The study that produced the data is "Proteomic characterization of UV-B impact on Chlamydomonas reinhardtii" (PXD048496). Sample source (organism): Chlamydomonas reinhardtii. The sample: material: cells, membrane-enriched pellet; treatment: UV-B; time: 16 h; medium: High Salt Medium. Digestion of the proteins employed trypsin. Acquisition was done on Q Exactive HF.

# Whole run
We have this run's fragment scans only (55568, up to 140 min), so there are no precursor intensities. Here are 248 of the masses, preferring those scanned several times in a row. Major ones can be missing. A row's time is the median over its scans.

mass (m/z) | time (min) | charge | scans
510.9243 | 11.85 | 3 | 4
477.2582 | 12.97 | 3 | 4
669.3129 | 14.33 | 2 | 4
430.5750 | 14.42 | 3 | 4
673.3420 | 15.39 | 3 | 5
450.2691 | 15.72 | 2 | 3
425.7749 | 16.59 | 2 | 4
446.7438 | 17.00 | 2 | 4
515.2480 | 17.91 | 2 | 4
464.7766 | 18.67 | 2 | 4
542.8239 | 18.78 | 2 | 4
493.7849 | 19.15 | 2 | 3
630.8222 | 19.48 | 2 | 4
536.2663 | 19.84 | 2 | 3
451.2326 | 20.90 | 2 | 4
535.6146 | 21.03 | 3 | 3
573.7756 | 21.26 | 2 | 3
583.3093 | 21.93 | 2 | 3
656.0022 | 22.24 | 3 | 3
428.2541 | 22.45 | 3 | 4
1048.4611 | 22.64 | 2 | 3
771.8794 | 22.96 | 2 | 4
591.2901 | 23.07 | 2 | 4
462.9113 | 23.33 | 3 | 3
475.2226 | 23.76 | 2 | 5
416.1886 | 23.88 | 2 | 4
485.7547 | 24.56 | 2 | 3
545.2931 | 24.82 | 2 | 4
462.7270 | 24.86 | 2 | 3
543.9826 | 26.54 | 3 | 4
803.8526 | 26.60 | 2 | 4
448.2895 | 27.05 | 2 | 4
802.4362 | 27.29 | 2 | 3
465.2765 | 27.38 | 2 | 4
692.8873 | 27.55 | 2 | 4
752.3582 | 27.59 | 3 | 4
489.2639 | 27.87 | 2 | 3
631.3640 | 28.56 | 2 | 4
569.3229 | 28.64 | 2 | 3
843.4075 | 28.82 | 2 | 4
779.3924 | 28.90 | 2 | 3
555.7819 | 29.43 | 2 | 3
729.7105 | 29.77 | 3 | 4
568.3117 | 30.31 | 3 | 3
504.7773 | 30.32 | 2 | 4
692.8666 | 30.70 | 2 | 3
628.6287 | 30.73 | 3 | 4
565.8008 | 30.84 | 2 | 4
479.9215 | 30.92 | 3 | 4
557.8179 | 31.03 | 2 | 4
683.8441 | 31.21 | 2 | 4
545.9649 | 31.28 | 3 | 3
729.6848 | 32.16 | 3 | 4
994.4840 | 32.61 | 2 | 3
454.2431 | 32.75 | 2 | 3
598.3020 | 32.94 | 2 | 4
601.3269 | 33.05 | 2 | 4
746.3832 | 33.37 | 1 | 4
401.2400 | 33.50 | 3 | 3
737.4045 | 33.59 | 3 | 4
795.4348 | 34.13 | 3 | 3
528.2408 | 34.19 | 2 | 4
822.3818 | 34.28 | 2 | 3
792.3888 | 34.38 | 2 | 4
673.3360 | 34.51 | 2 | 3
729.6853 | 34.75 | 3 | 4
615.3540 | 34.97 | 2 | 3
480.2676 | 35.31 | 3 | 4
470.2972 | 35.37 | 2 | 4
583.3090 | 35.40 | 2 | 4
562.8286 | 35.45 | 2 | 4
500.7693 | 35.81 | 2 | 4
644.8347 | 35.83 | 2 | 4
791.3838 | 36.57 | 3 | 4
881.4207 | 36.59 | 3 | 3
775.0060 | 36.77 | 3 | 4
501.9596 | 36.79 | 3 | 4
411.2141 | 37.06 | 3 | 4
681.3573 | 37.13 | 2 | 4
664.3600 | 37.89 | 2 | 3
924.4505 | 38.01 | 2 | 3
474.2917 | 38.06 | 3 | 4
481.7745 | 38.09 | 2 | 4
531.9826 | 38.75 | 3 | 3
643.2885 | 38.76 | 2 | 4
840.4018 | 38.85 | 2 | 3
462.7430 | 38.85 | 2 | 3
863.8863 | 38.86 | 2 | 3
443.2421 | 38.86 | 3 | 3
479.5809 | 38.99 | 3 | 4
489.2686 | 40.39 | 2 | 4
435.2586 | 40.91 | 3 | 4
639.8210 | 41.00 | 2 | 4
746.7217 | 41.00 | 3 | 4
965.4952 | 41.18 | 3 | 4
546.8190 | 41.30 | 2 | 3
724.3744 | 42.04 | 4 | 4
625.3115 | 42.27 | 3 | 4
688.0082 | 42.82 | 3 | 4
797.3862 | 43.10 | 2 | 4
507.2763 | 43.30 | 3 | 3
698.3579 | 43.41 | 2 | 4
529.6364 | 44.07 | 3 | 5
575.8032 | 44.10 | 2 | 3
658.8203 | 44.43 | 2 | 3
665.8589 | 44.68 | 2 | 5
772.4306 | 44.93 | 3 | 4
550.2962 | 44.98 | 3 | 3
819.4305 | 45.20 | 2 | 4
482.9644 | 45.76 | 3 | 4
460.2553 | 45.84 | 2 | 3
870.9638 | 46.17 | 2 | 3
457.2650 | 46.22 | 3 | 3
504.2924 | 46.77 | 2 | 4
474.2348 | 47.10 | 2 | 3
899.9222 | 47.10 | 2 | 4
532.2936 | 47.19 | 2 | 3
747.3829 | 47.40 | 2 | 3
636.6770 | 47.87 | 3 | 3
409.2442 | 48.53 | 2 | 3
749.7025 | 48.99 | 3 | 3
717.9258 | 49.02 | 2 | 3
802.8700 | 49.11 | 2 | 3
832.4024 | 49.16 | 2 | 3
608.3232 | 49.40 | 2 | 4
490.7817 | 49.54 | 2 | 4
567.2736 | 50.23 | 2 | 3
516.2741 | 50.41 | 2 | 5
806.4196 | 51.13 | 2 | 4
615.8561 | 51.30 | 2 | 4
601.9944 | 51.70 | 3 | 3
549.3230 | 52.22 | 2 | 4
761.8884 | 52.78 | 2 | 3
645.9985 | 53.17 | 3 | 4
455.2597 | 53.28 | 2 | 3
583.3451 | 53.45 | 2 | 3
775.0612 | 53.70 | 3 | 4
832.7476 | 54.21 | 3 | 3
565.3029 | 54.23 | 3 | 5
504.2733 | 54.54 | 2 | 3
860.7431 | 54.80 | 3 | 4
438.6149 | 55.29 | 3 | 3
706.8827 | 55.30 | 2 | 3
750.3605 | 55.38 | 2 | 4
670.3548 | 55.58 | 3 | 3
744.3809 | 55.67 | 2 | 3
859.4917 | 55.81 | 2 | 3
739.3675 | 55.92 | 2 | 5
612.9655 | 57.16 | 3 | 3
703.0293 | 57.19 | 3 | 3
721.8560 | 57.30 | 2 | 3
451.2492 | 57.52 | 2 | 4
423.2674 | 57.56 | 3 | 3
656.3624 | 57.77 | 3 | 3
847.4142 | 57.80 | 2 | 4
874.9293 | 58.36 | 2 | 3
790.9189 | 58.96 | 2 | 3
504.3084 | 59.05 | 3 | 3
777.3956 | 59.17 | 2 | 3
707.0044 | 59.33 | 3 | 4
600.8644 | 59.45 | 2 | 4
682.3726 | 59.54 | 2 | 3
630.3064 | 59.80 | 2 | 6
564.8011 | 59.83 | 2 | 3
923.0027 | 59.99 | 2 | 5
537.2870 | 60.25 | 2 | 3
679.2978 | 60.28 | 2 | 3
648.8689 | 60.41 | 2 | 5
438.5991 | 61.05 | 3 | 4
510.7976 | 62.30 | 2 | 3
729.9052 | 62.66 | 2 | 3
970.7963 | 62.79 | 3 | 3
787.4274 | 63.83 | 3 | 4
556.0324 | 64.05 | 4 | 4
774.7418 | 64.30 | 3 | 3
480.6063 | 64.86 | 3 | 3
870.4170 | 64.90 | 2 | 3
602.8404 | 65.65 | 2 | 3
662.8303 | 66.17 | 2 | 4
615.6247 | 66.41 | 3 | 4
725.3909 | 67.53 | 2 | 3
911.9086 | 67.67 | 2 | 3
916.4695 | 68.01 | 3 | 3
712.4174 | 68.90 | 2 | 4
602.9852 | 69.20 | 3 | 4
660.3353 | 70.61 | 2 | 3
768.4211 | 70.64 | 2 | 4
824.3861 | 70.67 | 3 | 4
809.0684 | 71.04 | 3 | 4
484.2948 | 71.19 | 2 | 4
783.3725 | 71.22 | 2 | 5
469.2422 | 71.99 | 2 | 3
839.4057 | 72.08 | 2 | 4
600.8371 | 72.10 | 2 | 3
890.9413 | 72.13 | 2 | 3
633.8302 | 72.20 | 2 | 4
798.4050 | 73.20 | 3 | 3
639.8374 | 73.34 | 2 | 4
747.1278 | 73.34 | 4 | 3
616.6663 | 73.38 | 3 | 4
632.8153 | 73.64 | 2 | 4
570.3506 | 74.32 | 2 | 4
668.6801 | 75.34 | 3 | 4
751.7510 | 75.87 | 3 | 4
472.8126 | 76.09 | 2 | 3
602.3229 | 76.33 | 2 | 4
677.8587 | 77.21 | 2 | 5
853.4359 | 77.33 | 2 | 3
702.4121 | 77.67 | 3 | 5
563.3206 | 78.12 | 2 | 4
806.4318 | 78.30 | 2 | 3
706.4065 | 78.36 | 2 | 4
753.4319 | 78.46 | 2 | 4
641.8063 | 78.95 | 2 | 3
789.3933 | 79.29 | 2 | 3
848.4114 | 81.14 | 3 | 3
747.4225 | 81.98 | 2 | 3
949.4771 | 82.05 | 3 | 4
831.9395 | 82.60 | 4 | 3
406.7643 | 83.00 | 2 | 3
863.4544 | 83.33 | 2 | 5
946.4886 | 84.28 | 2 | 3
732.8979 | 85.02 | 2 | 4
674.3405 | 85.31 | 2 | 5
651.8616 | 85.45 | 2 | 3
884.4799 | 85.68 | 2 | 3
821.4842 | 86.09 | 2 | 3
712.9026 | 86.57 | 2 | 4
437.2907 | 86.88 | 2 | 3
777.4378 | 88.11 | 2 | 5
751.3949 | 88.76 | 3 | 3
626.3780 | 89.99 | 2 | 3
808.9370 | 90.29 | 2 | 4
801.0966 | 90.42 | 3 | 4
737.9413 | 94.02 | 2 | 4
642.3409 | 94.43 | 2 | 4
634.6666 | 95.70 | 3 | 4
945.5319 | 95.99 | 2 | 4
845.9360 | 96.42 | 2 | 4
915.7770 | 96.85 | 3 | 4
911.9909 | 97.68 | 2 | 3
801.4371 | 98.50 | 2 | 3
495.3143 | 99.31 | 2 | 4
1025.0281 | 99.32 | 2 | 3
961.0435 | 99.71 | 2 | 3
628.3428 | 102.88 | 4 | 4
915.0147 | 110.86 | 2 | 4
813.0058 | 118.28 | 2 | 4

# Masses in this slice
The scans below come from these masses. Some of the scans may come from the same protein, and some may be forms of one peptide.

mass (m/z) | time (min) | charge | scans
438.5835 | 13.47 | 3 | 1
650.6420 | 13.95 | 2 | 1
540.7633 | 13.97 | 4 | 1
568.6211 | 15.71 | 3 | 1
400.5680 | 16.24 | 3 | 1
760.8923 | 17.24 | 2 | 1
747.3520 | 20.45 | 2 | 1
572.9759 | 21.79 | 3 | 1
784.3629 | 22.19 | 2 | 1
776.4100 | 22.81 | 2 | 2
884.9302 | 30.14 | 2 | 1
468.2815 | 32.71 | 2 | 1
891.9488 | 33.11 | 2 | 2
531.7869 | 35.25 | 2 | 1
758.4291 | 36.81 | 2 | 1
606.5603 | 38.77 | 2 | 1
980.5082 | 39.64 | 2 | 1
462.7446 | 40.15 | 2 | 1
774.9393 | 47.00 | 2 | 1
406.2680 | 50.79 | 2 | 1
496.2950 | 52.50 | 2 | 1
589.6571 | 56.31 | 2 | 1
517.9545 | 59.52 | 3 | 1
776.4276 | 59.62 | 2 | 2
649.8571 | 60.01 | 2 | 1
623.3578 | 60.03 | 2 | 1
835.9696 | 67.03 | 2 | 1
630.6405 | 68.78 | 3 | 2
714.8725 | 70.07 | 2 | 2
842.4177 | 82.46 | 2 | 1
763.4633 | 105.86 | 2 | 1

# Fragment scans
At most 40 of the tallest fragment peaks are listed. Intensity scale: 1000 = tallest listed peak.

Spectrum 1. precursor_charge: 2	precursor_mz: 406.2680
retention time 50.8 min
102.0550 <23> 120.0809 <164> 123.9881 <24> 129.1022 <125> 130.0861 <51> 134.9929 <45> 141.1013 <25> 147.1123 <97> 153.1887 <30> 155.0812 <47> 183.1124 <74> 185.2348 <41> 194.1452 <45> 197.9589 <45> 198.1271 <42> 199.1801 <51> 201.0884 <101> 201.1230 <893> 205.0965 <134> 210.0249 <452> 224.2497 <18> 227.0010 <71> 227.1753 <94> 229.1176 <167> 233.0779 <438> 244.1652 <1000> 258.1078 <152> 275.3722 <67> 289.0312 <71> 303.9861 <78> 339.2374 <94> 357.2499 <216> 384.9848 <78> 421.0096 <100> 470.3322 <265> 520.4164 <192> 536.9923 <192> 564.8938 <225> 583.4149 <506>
Interpretation: DLLLLPK
Est. probability: 98%
Protein: DNA-directed RNA polymerase subunit beta'' (rpoC2, Q7PCJ6)
Peak annotations:
147.1123	y1 +K
244.1652	y2 +P
357.2499	y3 +L
470.3322	y4 +L
583.4149	y5 +L
229.1176	b2 +DL
129.1022	y1-18
130.0861	y1-17
339.2374	y3-18
201.1230	a2
199.1801	int(LL-28)
227.1753	int(LL)

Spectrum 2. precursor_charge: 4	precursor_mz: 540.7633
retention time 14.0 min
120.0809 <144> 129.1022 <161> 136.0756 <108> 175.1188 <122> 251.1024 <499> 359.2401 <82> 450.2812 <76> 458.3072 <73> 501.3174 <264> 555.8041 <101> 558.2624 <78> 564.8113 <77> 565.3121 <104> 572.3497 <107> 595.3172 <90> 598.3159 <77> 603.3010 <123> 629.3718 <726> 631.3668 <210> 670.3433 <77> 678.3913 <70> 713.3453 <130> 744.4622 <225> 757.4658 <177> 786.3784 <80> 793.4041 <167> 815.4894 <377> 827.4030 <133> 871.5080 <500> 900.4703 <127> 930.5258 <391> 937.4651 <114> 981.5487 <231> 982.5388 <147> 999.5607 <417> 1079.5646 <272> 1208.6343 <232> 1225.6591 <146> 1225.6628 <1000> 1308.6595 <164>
Interpretation: IISDNDQAHTQGSDIDKFR
Est. probability: 90%
Protein: Mitochondrial cardiolipin hydrolase (CHLREDRAFT_190403, A8IW99)
Peak annotations:
175.1188	y1 +R
450.2812	y3 +KF
565.3121	y4 +D
678.3913	y5 +I
937.4651	y8 +GSD
786.3784	b7
120.0809	F immonium

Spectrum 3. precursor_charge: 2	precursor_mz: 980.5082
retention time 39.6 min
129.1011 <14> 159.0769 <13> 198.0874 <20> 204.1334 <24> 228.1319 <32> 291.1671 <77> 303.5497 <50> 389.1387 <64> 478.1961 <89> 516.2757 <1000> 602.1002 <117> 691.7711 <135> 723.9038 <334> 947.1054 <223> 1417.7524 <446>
Interpretation: LNQGELSTELGSTIPQSGK at M+1
Est. probability: 90%
Protein: DNA-directed RNA polymerase subunit beta'' (rpoC2, Q7PCJ6)
Peak annotations:
204.1334	y2 +GK
291.1671	y3 +S
516.2757	y5 +PQ
1417.7524	y14
228.1319	b2 +LN
129.1011	y1-18

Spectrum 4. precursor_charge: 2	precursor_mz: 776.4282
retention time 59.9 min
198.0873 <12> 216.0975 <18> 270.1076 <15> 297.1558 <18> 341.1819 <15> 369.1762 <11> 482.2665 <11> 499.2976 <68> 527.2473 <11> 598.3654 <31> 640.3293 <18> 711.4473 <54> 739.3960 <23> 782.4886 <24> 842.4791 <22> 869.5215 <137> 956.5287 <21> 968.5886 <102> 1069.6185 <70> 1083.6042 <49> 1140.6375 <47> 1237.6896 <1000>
Interpretation: NTVPGDVSALVPGGLR
Est. probability: 99%
Protein: Serine hydroxymethyltransferase (shmt, Q8W4V3)
Peak annotations:
499.2976	y5
598.3654	y6 +V
711.4473	y7 +L
782.4886	y8 +A
869.5215	y9 +S
968.5886	y10 +V
1140.6375	y12 +GD
1237.6896	y13 +P
216.0975	b2 +NT
482.2665	y5-17
198.0873	b2-18
297.1558	b3-18
270.1076	int(PGD)
369.1762	int(VPGD)
527.2473	int(PGDVSA)

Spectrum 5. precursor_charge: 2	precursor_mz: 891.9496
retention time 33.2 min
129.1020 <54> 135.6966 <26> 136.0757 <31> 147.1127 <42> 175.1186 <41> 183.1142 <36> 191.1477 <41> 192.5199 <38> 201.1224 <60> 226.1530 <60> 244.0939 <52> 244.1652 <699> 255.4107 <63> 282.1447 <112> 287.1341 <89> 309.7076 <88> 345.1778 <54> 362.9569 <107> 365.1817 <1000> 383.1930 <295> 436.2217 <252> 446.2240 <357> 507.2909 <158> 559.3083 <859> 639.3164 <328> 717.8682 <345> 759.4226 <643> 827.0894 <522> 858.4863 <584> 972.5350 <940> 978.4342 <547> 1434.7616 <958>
Interpretation: (pyro)-QAVTANNENVTVLSDPK
Est. probability: 99%
Protein: Mitochondrial cardiolipin hydrolase (CHLREDRAFT_190403, A8IW99)
Peak annotations:
147.1127	y1 +K
244.1652	y2 +P
446.2240	y4 +SD
559.3083	y5 +L
759.4226	y7 +TV
858.4863	y8 +V
972.5350	y9 +N
282.1447	b3 +(pyro)-QAV
383.1930	b4 +T
129.1020	y1-18
226.1530	y2-18
365.1817	b4-18
436.2217	b5-18
183.1142	int(VT-18)
201.1224	int(VT)
244.0939	int(NE)
287.1341	int(TAN)

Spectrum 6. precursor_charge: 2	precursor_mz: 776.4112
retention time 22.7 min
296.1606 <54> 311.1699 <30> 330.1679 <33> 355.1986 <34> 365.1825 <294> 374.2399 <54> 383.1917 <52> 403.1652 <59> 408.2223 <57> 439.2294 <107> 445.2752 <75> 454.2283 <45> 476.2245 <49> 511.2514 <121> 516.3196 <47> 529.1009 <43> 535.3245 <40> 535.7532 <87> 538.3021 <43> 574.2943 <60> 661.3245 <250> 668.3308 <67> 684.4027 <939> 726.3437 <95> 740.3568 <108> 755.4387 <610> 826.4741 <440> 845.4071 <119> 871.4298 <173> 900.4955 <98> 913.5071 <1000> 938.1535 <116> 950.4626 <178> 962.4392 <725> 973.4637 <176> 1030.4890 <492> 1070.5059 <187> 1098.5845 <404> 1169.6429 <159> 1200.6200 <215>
Interpretation: (pyro)-QLASAGQSAAPAAAGAVK
Est. probability: 99%
Protein: Mitochondrial cardiolipin hydrolase (CHLREDRAFT_190403, A8IW99)
Peak annotations:
374.2399	y4
445.2752	y5 +A
516.3196	y6 +A
684.4027	y8 +PA
755.4387	y9 +A
826.4741	y10 +A
913.5071	y11 +S
1098.5845	y13 +GQ
296.1606	b3 +(pyro)-QLA
383.1917	b4 +S
454.2283	b5 +A
511.2514	b6 +G
726.3437	b8 +QS
365.1825	b4-18
355.1986	a4
311.1699	int(AAPA)
439.2294	int(PAAAGA)

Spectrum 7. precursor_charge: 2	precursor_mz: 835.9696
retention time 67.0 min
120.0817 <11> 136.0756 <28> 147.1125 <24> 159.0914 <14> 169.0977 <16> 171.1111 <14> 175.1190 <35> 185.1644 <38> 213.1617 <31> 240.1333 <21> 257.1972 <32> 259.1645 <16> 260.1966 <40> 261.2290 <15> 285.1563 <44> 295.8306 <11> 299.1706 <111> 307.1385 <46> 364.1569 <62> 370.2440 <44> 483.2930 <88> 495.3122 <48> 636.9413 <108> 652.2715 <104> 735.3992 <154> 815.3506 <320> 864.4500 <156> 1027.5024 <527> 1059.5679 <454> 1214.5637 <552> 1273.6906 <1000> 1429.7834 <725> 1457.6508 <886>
Interpretation: LQGVLTSNEVQEILK
Est. probability: 90%
Protein: Glycerol-3-phosphate dehydrogenase [NAD(+)] (CHLRE_10g421700v5, A0A2K3D977)
Peak annotations:
147.1125	y1 +K
260.1966	y2 +L
1059.5679	y9
1273.6906	y11 +LT
1429.7834	y13 +GV
299.1706	b3 +LQG
285.1563	int(QGV)

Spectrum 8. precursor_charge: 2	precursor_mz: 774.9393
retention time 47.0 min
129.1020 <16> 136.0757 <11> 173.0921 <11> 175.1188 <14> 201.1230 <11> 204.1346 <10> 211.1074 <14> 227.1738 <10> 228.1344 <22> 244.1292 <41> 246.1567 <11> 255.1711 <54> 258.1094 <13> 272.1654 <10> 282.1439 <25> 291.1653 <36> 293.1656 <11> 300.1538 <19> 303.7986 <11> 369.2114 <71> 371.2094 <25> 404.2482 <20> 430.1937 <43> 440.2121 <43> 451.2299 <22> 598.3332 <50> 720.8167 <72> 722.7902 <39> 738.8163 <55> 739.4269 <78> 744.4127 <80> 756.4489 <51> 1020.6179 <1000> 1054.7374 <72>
Interpretation: TAAADVPVLLPQTPR
Est. probability: 90%
Protein: HotDog ACOT-type domain-containing protein (CHLRE_16g683350v5, A0A2K3CUX0)
Peak annotations:
175.1188	y1 +R
598.3332	y5
1020.6179	y9
173.0921	b2 +TA
244.1292	b3 +A
430.1937	b5 +AD
227.1738	int(LL)
258.1094	int(AAD)

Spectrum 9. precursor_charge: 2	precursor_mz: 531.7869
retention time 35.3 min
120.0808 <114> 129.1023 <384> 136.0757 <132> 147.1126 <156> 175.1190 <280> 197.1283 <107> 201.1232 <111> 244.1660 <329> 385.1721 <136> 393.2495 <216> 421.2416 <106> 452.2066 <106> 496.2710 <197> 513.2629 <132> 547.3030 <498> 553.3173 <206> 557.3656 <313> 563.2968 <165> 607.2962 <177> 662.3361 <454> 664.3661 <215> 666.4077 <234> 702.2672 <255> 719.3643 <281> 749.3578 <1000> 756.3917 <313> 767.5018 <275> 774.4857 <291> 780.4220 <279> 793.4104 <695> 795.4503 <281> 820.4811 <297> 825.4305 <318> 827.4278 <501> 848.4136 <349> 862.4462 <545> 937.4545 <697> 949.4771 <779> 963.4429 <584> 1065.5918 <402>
Interpretation: LSLSDGALMR
Est. probability: 99%
Protein: Acyl-coenzyme A oxidase (CHLRE_16g689050v5, A0A2K3CU56)
Peak annotations:
175.1190	y1 +R
547.3030	y5
662.3361	y6 +D
749.3578	y7 +S
862.4462	y8 +L
949.4771	y9 +S
201.1232	b2 +LS

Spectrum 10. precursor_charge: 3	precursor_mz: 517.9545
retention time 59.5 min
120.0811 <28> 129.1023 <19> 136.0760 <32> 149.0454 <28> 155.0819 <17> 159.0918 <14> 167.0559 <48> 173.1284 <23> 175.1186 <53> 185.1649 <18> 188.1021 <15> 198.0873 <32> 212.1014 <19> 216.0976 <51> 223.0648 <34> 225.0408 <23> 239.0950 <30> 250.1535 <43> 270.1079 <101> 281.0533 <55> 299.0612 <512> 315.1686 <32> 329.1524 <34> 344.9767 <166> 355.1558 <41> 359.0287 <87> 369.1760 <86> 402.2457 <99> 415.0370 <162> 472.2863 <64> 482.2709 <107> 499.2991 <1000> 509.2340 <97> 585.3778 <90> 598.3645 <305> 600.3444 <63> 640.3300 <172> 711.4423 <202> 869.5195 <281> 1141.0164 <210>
The same neutral mass as scan 4, at another charge and at about the same time. Shared peaks include scan 4's b2, y5, y6, y7 and y9.
Interpretation: NTVPGDVSALVPGGLR
Est. probability: 99%
Protein: Serine hydroxymethyltransferase (shmt, Q8W4V3)
Peak annotations:
175.1186	y1 +R
402.2457	y4 +GGL
499.2991	y5 +P
250.1535	y5(2+)
598.3645	y6 +V
711.4423	y7 +L
869.5195	y9 +SA
216.0976	b2 +NT
315.1686	b3 +V
482.2709	y5-17
198.0873	b2-18
188.1021	a2
155.0819	int(PG)
212.1014	int(PGG)
270.1079	int(PGD)
369.1760	int(VPGD)

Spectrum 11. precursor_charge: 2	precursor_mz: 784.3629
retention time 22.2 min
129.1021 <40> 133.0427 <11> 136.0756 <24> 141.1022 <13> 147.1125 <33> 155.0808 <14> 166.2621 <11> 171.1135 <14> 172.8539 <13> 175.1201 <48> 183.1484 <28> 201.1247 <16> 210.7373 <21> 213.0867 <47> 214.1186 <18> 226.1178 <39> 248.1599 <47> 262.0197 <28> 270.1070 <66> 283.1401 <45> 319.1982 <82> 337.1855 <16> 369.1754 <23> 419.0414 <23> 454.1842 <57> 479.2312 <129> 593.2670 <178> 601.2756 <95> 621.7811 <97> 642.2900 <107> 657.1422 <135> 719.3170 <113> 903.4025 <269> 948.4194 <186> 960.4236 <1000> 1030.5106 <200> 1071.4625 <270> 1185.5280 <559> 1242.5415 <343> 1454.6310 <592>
Interpretation: IPDGPQGGGFYC(cam)ATK
Est. probability: 99%
Protein: Guanylate kinase 1 (CHLRE_09g394102v5, A0A2K3DEF1)
Peak annotations:
147.1125	y1 +K
248.1599	y2 +T
319.1982	y3 +A
479.2312	y4 +C(cam)
642.2900	y5 +Y
903.4025	y8 +GGF
960.4236	y9 +G
1185.5280	y11 +PQ
593.2670	y11(2+)
1242.5415	y12 +G
621.7811	y12(2+)
1454.6310	y14 +PD
129.1021	y1-18
1071.4625	y10-17
183.1484	a2
155.0808	int(GP)
213.0867	int(PD)
226.1178	int(PQ)
270.1070	int(PDG)
283.1401	int(GPQ)
133.0427	C(cam) immonium
136.0756	Y immonium

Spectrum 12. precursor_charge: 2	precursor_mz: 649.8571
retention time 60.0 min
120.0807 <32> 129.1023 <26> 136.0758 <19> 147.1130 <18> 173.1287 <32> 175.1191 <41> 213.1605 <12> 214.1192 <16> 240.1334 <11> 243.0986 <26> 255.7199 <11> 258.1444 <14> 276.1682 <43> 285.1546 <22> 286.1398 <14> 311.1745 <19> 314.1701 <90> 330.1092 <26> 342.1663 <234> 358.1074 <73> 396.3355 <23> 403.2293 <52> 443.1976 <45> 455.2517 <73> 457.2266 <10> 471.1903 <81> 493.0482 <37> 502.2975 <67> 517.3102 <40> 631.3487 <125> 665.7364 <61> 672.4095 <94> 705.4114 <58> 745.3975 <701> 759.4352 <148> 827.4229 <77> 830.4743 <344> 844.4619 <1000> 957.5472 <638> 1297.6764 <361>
Interpretation: (fo)-VDVLVNNAGITR
Est. probability: 85%
Protein: 3-oxoacyl-[acyl-carrier-protein] reductase (CHLRE_03g172000v5, Q84X75)
Peak annotations:
175.1191	y1 +R
276.1682	y2 +T
517.3102	y5 +AGI
631.3487	y6 +N
745.3975	y7 +N
844.4619	y8 +V
957.5472	y9 +L
243.0986	b2 +(fo)-VD
342.1663	b3 +V
455.2517	b4 +L
314.1701	a3
213.1605	int(VL)
214.1192	int(VN)

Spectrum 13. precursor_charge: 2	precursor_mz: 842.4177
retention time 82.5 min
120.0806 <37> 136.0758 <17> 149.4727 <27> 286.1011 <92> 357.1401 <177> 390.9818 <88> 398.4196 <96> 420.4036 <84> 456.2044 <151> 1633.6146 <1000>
Interpretation: (fo)-EQAVWALGNIAGDSPK
Est. probability: 40%
Protein: Importin subunit alpha (CHLRE_04g215850v5, A8J9Q1), if the peptide is right
Peak annotations:
286.1011	b2 +(fo)-EQ
357.1401	b3 +A
456.2044	b4 +V

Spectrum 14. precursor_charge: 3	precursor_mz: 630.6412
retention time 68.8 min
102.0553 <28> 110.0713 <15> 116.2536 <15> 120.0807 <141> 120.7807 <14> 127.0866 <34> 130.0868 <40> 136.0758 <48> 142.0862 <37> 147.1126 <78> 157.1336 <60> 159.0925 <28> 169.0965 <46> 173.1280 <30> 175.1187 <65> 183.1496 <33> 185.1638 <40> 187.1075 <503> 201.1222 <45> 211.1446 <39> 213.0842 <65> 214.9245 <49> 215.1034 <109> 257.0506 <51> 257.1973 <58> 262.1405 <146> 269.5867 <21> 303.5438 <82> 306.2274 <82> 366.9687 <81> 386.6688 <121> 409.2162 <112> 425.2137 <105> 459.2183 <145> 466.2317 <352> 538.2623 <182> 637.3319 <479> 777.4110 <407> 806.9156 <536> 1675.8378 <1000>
Interpretation: DVETFAM(ox)RFPTIGFDK
Est. probability: 90%
Protein: Serine hydroxymethyltransferase (shmt, Q8W4V3)
Peak annotations:
147.1126	y1 +K
262.1405	y2 +D
409.2162	y3 +F
466.2317	y4 +G
777.4110	y7 +PTI
1675.8378	y14
215.1034	b2 +DV
130.0868	y1-17
187.1075	a2
102.0553	E immonium
120.0807	F immonium

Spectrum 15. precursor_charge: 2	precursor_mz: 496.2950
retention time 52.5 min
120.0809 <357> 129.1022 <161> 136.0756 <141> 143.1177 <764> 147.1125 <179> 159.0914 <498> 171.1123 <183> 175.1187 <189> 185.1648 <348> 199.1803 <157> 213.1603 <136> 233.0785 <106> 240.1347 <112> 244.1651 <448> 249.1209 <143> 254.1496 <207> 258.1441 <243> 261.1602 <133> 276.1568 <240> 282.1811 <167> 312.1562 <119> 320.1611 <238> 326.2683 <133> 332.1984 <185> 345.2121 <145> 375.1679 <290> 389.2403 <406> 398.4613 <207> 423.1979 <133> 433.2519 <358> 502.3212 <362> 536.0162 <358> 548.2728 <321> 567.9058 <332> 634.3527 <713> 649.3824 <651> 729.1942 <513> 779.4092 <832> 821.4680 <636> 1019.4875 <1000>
Interpretation: GITAFLIEK
Est. probability: 99%
Protein: Isovaleryl-CoA dehydrogenase, mitochondrial (CHLRE_06g296400v5, A8IPE0)
Peak annotations:
147.1125	y1 +K
276.1568	y2 +E
389.2403	y3 +I
502.3212	y4 +L
649.3824	y5 +F
821.4680	y7 +TA
171.1123	b2 +GI
129.1022	y1-18
258.1441	y2-18
254.1496	b3-18
143.1177	a2
244.1651	a3
320.1611	int(TAF)
332.1984	int(AFL)
120.0809	F immonium

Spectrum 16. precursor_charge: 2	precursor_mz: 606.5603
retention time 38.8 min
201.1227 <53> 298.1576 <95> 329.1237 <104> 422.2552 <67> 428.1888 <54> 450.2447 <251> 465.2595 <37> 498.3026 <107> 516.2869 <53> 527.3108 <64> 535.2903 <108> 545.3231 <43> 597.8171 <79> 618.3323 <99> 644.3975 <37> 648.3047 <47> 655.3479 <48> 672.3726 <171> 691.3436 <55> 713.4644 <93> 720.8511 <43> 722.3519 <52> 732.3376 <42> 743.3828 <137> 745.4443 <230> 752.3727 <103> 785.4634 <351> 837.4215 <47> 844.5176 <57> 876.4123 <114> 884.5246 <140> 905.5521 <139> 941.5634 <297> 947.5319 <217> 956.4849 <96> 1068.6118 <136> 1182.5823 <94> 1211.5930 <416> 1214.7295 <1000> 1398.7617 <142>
Interpretation: no confident match

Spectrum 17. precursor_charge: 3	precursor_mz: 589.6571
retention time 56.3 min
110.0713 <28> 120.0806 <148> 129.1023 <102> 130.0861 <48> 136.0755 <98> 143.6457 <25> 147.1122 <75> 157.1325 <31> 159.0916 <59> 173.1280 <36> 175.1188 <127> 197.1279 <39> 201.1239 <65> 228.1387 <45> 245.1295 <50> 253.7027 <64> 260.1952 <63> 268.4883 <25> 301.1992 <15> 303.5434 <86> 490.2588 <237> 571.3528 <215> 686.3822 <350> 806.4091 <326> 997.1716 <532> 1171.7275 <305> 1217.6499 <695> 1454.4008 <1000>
Interpretation: not identified

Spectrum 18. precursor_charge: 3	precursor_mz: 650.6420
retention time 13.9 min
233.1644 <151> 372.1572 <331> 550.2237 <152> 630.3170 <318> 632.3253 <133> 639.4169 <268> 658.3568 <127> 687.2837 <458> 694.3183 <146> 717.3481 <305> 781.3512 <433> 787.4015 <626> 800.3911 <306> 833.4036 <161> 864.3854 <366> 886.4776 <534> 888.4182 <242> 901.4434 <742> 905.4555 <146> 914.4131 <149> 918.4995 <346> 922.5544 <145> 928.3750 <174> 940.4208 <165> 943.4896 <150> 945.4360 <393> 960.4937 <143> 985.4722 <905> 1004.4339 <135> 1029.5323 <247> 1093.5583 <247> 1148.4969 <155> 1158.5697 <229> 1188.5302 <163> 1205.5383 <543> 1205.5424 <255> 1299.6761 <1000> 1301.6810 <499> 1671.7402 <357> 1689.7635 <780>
Interpretation: FLGDEETEKNENAGVAAR
Est. probability: 90%
Protein: Uncharacterized protein (CHLRE_01g045100v5, A8HMY3)
Peak annotations:
658.3568	y7
787.4015	y8 +E
901.4434	y9 +N
1029.5323	y10 +K
1158.5697	y11 +E
630.3170	y12(2+) +T
1689.7635	y16
888.4182	b17(2+)
1671.7402	y16-18
233.1644	a2

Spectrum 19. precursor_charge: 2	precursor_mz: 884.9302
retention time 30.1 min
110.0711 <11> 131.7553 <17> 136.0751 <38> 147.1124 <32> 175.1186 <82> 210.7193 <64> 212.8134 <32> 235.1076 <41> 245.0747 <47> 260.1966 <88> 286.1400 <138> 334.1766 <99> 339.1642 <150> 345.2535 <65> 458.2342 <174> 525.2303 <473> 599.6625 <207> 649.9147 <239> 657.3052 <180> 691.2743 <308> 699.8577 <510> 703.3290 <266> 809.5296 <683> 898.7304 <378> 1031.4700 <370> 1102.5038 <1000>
Interpretation: AYVYAVAAAADSGTPADR
Est. probability: 90%
Protein: Isovaleryl-CoA dehydrogenase, mitochondrial (CHLRE_06g296400v5, A8IPE0)
Peak annotations:
175.1186	y1 +R
458.2342	y4 +PAD
703.3290	y7 +SGT
1031.4700	y11
1102.5038	y12 +A
235.1076	b2 +AY
334.1766	b3 +V
136.0751	Y immonium

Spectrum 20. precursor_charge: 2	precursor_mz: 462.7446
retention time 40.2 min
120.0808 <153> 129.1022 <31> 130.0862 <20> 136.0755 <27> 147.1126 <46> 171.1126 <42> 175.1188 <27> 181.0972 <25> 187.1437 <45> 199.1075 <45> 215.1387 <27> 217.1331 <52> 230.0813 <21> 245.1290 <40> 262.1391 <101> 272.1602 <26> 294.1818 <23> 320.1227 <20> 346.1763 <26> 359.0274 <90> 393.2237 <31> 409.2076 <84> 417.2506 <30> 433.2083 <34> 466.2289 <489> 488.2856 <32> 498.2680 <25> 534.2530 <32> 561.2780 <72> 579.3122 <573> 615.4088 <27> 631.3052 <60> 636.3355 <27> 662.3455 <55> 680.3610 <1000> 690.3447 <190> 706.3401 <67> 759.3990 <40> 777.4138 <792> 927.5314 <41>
Relative to scan 14, this peptide measures about 965.43 Da lighter. The peaks in common include that scan's y1, y2, y3, y4 and y7.
Interpretation: FPTIGFDK
Est. probability: 99%
Protein: Serine hydroxymethyltransferase (shmt, Q8W4V3)
Peak annotations:
147.1126	y1 +K
262.1391	y2 +D
409.2076	y3 +F
466.2289	y4 +G
579.3122	y5 +I
680.3610	y6 +T
777.4138	y7 +P
245.1290	b2 +FP
346.1763	b3 +T
129.1022	y1-18
130.0862	y1-17
662.3455	y6-18
759.3990	y7-18
498.2680	b5-18
217.1331	a2
171.1126	int(IG)
181.0972	int(PT-18)
187.1437	int(TI-28)
199.1075	int(PT)
215.1387	int(TI)
272.1602	int(TIG)
320.1227	int(GFD)
433.2083	int(IGFD)
631.3052	int(PTIGFD)
120.0808	F immonium

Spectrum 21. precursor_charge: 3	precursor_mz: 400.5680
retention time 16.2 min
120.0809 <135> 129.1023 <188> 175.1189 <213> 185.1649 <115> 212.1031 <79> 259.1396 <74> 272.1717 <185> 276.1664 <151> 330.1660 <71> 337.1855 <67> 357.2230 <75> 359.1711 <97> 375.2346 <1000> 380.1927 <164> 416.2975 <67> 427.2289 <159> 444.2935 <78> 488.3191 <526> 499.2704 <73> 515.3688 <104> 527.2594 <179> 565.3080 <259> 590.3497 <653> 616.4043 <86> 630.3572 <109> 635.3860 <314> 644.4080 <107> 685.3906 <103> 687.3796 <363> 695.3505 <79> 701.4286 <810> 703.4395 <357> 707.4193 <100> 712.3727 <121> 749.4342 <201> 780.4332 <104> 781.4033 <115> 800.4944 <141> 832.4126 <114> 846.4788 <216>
Interpretation: GKPAPNFIVTR
Est. probability: 99%
Protein: Importin subunit alpha (CHLRE_04g215850v5, A8J9Q1)
Peak annotations:
175.1189	y1 +R
276.1664	y2 +T
375.2346	y3 +V
488.3191	y4 +I
635.3860	y5 +F
749.4342	y6 +N
846.4788	y7 +P
565.3080	b6
712.3727	b7 +F
259.1396	y2-17
357.2230	y3-18
337.1855	b4-17
695.3505	b7-17
212.1031	int(PN)
359.1711	int(PNF)
380.1927	int(PAPN)
527.2594	int(PAPNF)
120.0809	F immonium

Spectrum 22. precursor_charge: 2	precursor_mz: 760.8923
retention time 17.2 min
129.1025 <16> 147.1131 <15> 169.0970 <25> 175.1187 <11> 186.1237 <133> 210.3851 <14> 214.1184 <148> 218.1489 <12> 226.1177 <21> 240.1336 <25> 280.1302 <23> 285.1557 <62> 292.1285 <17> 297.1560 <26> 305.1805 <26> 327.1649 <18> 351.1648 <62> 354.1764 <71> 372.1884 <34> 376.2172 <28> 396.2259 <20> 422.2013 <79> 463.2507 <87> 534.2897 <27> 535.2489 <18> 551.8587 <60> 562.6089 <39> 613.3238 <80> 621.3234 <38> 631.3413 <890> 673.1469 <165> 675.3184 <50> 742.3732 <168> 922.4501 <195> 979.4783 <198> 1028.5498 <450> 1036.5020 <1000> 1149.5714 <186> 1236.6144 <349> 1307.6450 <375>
Interpretation: NVASLGGYQPASAGTK
Est. probability: 99%
Protein: a variant or close relative of DNA-directed RNA polymerase subunit beta'' (rpoC2, Q7PCJ6)
Peak annotations:
147.1131	y1 +K
305.1805	y3 +GT
376.2172	y4 +A
463.2507	y5 +S
534.2897	y6 +A
631.3413	y7 +P
922.4501	y9 +YQ
979.4783	y10 +G
1036.5020	y11 +G
1149.5714	y12 +L
1236.6144	y13 +S
1307.6450	y14 +A
214.1184	b2 +NV
285.1557	b3 +A
372.1884	b4 +S
129.1025	y1-18
613.3238	y7-18
742.3732	y8-17
354.1764	b4-18
186.1237	a2
169.0970	int(PA)
226.1177	int(QP)
292.1285	int(YQ)
297.1560	int(QPA)
327.1649	int(PASA)

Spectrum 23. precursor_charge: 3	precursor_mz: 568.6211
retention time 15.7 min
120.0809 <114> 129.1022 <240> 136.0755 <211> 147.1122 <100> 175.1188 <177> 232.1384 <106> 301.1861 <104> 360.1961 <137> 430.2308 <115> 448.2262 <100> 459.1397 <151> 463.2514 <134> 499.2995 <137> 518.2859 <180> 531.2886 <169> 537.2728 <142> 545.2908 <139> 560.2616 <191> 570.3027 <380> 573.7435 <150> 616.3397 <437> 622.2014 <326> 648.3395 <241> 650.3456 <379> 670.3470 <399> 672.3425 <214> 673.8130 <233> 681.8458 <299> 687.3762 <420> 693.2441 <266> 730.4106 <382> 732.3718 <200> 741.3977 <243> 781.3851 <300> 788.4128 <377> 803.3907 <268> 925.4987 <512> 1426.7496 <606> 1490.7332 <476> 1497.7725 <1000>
Interpretation: AAAQSRPNM(ox)LFAEGPK
Est. probability: 90%
Protein: Splicing factor 3B subunit 4 (CHLRE_06g254800v5, A8HY93)
Peak annotations:
147.1122	y1 +K
301.1861	y3 +GP
430.2308	y4 +E
648.3395	y6 +FA
681.8458	y12(2+)
1490.7332	y13 +Q
781.3851	y14(2+) +A
129.1022	y1-18
1497.7725	y14-64
120.0809	F immonium

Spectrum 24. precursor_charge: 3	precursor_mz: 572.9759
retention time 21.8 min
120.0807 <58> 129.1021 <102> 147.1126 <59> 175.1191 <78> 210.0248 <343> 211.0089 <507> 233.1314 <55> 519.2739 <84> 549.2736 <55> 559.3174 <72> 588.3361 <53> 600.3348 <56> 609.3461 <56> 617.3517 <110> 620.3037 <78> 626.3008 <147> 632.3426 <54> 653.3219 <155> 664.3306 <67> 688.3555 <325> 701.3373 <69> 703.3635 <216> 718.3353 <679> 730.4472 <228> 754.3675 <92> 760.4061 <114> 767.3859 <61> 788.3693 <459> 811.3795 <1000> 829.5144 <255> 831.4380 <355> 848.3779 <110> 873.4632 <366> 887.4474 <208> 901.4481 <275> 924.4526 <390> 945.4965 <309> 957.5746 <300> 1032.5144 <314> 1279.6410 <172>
Interpretation: IAPGVGANLIGQHAQDR
Est. probability: 90%
Protein: Splicing factor 3B subunit 4 (CHLRE_06g254800v5, A8HY93)
Peak annotations:
175.1191	y1 +R
626.3008	y5
754.3675	y6 +Q
811.3795	y7 +G
924.4526	y8 +I
519.2739	y9(2+) +L
1279.6410	y12 +GAN

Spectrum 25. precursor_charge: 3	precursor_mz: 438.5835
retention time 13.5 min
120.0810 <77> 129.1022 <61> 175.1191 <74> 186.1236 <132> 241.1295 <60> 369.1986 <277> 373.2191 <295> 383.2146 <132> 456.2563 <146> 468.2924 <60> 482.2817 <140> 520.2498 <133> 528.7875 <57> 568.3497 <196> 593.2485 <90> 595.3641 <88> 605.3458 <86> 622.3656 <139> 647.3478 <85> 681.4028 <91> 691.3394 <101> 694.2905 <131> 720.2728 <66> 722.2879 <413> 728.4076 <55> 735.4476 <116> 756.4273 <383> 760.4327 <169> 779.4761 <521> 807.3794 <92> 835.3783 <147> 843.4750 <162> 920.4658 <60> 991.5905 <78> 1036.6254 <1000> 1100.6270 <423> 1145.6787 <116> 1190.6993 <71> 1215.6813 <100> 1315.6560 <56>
Interpretation: NVTRPLIM(ox)PTR
Est. probability: 99%
Protein: Uncharacterized protein (CHLRE_12g484700v5, A8JHV4)
Peak annotations:
175.1191	y1 +R
373.2191	y3 +PT
520.2498	y4 +M(ox)
843.4750	y7 +PLI
1100.6270	y9 +TR
681.4028	b6
456.2563	y4-64
728.4076	y6-18
779.4761	y7-64
1036.6254	y9-64
186.1236	a2
468.2924	int(TRPL)
Likely interfering peptide: FREC(cam)ELIHGR (3+), giving y3 369.1986, y4 482.2817, b4 593.2485, y5 595.3641, b5 722.2879, b6 835.3783

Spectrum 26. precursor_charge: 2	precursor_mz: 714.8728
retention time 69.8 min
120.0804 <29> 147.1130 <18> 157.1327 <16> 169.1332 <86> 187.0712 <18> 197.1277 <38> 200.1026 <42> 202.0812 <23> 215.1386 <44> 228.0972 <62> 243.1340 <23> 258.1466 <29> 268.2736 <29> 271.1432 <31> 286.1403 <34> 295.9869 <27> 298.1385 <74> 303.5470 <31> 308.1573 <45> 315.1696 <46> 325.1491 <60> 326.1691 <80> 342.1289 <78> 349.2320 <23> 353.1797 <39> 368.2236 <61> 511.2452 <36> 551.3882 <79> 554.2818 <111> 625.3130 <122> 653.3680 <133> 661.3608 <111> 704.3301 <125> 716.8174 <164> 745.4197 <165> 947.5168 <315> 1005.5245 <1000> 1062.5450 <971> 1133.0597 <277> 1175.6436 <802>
Interpretation: no reliable match

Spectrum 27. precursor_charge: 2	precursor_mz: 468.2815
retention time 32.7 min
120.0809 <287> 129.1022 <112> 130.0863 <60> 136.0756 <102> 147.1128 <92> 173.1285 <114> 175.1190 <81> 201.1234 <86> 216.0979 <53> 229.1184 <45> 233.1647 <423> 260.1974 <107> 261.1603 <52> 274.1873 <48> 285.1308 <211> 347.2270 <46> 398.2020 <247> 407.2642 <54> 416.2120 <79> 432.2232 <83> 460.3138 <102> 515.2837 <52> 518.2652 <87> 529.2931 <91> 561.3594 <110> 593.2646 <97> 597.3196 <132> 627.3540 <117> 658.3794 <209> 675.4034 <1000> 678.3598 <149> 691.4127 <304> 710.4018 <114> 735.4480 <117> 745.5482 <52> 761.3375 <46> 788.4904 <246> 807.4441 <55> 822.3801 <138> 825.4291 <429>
Interpretation: FINTSLLK
Est. probability: 99%
Protein: DNA-directed RNA polymerase subunit beta'' (rpoC2, Q7PCJ6)
Peak annotations:
147.1128	y1 +K
260.1974	y2 +L
460.3138	y4 +SL
561.3594	y5 +T
675.4034	y6 +N
788.4904	y7 +I
261.1603	b2 +FI
129.1022	y1-18
130.0863	y1-17
658.3794	y6-17
233.1647	a2
173.1285	int(SL-28)
201.1234	int(SL)
216.0979	int(NT)
416.2120	int(INTS)
120.0809	F immonium

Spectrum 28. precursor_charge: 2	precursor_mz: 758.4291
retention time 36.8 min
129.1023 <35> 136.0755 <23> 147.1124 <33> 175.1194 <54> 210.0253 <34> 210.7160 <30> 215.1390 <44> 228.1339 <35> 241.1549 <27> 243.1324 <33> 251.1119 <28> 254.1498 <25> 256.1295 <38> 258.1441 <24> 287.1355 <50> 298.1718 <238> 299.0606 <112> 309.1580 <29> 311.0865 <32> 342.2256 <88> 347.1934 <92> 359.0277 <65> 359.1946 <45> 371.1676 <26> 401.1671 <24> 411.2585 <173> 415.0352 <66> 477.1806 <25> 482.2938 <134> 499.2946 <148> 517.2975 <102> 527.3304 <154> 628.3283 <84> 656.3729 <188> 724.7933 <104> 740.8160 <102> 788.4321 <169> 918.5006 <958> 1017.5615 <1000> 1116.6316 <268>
Interpretation: LTGQVVYVEGPVVR
Est. probability: 99%
Protein: HotDog ACOT-type domain-containing protein (CHLRE_16g683350v5, A0A2K3CUX0)
Peak annotations:
175.1194	y1 +R
527.3304	y5
656.3729	y6 +E
918.5006	y8 +YV
1017.5615	y9 +V
1116.6316	y10 +V
215.1390	b2 +LT
499.2946	b5 +GQV
254.1498	b3-18
228.1339	int(QV)
287.1355	int(TGQ)
136.0755	Y immonium

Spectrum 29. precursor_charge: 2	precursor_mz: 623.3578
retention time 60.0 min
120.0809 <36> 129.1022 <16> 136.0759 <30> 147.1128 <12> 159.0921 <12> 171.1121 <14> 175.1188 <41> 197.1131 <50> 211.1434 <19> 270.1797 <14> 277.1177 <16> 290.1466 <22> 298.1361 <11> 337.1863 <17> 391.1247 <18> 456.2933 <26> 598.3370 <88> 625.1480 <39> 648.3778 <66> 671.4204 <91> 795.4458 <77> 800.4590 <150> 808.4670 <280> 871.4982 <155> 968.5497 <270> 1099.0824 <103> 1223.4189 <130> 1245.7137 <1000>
Interpretation: (pyro)-QLGRPIFIYR
Est. probability: 90%
Protein: DNA-directed RNA polymerase subunit beta'' (rpoC2, Q7PCJ6)
Peak annotations:
175.1188	y1 +R
598.3370	y4 +FIY
808.4670	y6 +PI
648.3778	b6
795.4458	b7 +F
120.0809	F immonium
136.0759	Y immonium

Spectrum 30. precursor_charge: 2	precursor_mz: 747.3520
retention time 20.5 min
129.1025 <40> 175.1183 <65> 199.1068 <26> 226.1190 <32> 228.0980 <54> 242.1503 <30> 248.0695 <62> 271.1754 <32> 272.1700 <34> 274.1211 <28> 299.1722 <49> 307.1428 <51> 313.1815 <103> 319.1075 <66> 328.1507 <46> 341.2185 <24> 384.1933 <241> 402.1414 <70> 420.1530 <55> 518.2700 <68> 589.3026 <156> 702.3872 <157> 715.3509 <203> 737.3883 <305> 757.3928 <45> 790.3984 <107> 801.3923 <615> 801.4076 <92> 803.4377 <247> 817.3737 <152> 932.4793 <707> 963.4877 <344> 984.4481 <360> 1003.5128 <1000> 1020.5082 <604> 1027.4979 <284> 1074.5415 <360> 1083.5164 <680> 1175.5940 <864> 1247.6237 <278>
Interpretation: SC(cam)ATAAETLAAASGGR
Est. probability: 99%
Protein: Acyl-coenzyme A oxidase (CHLRE_16g689050v5, A0A2K3CU56)
Peak annotations:
175.1183	y1 +R
518.2700	y6
589.3026	y7 +A
702.3872	y8 +L
803.4377	y9 +T
932.4793	y10 +E
1003.5128	y11 +A
1074.5415	y12 +A
1175.5940	y13 +T
248.0695	b2 +SC(cam)
319.1075	b3 +A
420.1530	b4 +T
402.1414	b4-18

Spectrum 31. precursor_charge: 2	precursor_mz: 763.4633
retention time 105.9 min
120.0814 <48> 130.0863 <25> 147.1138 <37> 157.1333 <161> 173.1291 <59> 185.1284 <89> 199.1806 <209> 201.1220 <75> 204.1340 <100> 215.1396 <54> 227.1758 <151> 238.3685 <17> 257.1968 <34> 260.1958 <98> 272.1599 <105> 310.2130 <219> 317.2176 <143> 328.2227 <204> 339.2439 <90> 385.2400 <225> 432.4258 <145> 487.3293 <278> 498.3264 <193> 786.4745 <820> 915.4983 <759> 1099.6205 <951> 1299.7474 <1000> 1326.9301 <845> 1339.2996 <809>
Interpretation: IITVALEGLENILK
Est. probability: 99%
Protein: Importin subunit alpha (CHLRE_04g215850v5, A8J9Q1)
Peak annotations:
147.1138	y1 +K
260.1958	y2 +L
487.3293	y4 +NI
786.4745	y7 +GLE
915.4983	y8 +E
1099.6205	y10 +AL
1299.7474	y12 +TV
227.1758	b2 +II
328.2227	b3 +T
498.3264	b5 +VA
130.0863	y1-17
310.2130	b3-18
199.1806	a2
157.1333	int(AL-28)
173.1291	int(TV-28)
185.1284	int(AL)
201.1220	int(TV)
215.1396	int(IT)
272.1599	int(TVA)

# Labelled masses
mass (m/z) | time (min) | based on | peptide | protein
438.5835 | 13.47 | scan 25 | NVTRPLIM(ox)PTR | Uncharacterized protein (A8JHV4)
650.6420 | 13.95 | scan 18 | FLGDEETEKNENAGVAAR | Uncharacterized protein (A8HMY3)
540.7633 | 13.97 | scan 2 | IISDNDQAHTQGSDIDKFR | CHLREDRAFT_190403
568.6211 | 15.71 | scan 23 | AAAQSRPNM(ox)LFAEGPK | Splicing factor 3B subunit 4 (A8HY93)
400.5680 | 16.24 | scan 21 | GKPAPNFIVTR | Importin subunit alpha (A8J9Q1)
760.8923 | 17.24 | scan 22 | NVASLGGYQPASAGTK | a variant or close relative of rpoC2
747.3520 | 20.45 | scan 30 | SC(cam)ATAAETLAAASGGR | Acyl-coenzyme A oxidase (A0A2K3CU56)
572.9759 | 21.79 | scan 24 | IAPGVGANLIGQHAQDR | Splicing factor 3B subunit 4 (A8HY93)
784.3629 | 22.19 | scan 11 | IPDGPQGGGFYC(cam)ATK | Guanylate kinase 1 (A0A2K3DEF1)
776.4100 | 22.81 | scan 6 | (pyro)-QLASAGQSAAPAAAGAVK | CHLREDRAFT_190403
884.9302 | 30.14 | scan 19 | AYVYAVAAAADSGTPADR | Isovaleryl-CoA dehydrogenase, mitochondrial (A8IPE0)
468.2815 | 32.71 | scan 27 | FINTSLLK | rpoC2
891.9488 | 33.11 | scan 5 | (pyro)-QAVTANNENVTVLSDPK | CHLREDRAFT_190403
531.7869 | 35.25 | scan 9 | LSLSDGALMR | Acyl-coenzyme A oxidase (A0A2K3CU56)
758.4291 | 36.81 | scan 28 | LTGQVVYVEGPVVR | HotDog ACOT-type domain-containing protein (A0A2K3CUX0)
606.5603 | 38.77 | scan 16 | unlabelled | -
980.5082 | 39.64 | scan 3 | LNQGELSTELGSTIPQSGK at M+1 | rpoC2
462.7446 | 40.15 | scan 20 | FPTIGFDK | shmt
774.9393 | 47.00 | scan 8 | TAAADVPVLLPQTPR | HotDog ACOT-type domain-containing protein (A0A2K3CUX0)
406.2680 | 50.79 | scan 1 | DLLLLPK | rpoC2
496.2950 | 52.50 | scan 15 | GITAFLIEK | Isovaleryl-CoA dehydrogenase, mitochondrial (A8IPE0)
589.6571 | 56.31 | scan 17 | unlabelled | -
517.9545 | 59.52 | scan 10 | NTVPGDVSALVPGGLR | shmt
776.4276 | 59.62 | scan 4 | NTVPGDVSALVPGGLR | shmt
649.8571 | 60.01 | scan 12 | (fo)-VDVLVNNAGITR | 3-oxoacyl-[acyl-carrier-protein] reductase (Q84X75)
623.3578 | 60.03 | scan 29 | (pyro)-QLGRPIFIYR | rpoC2
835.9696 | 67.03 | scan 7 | LQGVLTSNEVQEILK | Glycerol-3-phosphate dehydrogenase [NAD(+)] (A0A2K3D977)
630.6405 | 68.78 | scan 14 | DVETFAM(ox)RFPTIGFDK | shmt
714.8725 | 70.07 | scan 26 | unlabelled | -
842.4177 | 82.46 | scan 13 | (fo)-EQAVWALGNIAGDSPK (only a guess) | Importin subunit alpha (A8J9Q1), if the peptide is right
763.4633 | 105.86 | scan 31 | IITVALEGLENILK | Importin subunit alpha (A8J9Q1)

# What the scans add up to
- Scans 1, 3, 22, 27 and 29: 5 peptides of DNA-directed RNA polymerase subunit beta'' (rpoC2, Q7PCJ6) or of its close relatives.
- Scans 2, 5 and 6: 3 peptides of Mitochondrial cardiolipin hydrolase (CHLREDRAFT_190403, A8IW99). These scans cover residues 37-54, 135-153 and 190-206 of its 223 residues.
- Scans 4, 10, 14 and 20: 3 peptides of Serine hydroxymethyltransferase (shmt, Q8W4V3). These scans cover residues 422-437 and 498-513 of its 520 residues.
- Scans 8 and 28: 2 peptides of HotDog ACOT-type domain-containing protein (CHLRE_16g683350v5, A0A2K3CUX0). These scans cover residues 311-325 and 459-472 of its 544 residues.
- Scans 9 and 30: 2 peptides of Acyl-coenzyme A oxidase (CHLRE_16g689050v5, A0A2K3CU56). These scans cover residues 108-117 and 526-541 of its 735 residues.
- Scans 15 and 19: 2 peptides of Isovaleryl-CoA dehydrogenase, mitochondrial (CHLRE_06g296400v5, A8IPE0). These scans cover residues 219-227 and 336-353 of its 429 residues.
- Scans 21 and 31: 2 peptides of Importin subunit alpha (CHLRE_04g215850v5, A8J9Q1). These scans cover residues 232-242 and 429-442 of its 555 residues. Scan 13 may belong here too.
- Scans 23 and 24: 2 peptides of Splicing factor 3B subunit 4 (CHLRE_06g254800v5, A8HY93). These scans cover residues 11-27 and 221-236 of its 396 residues.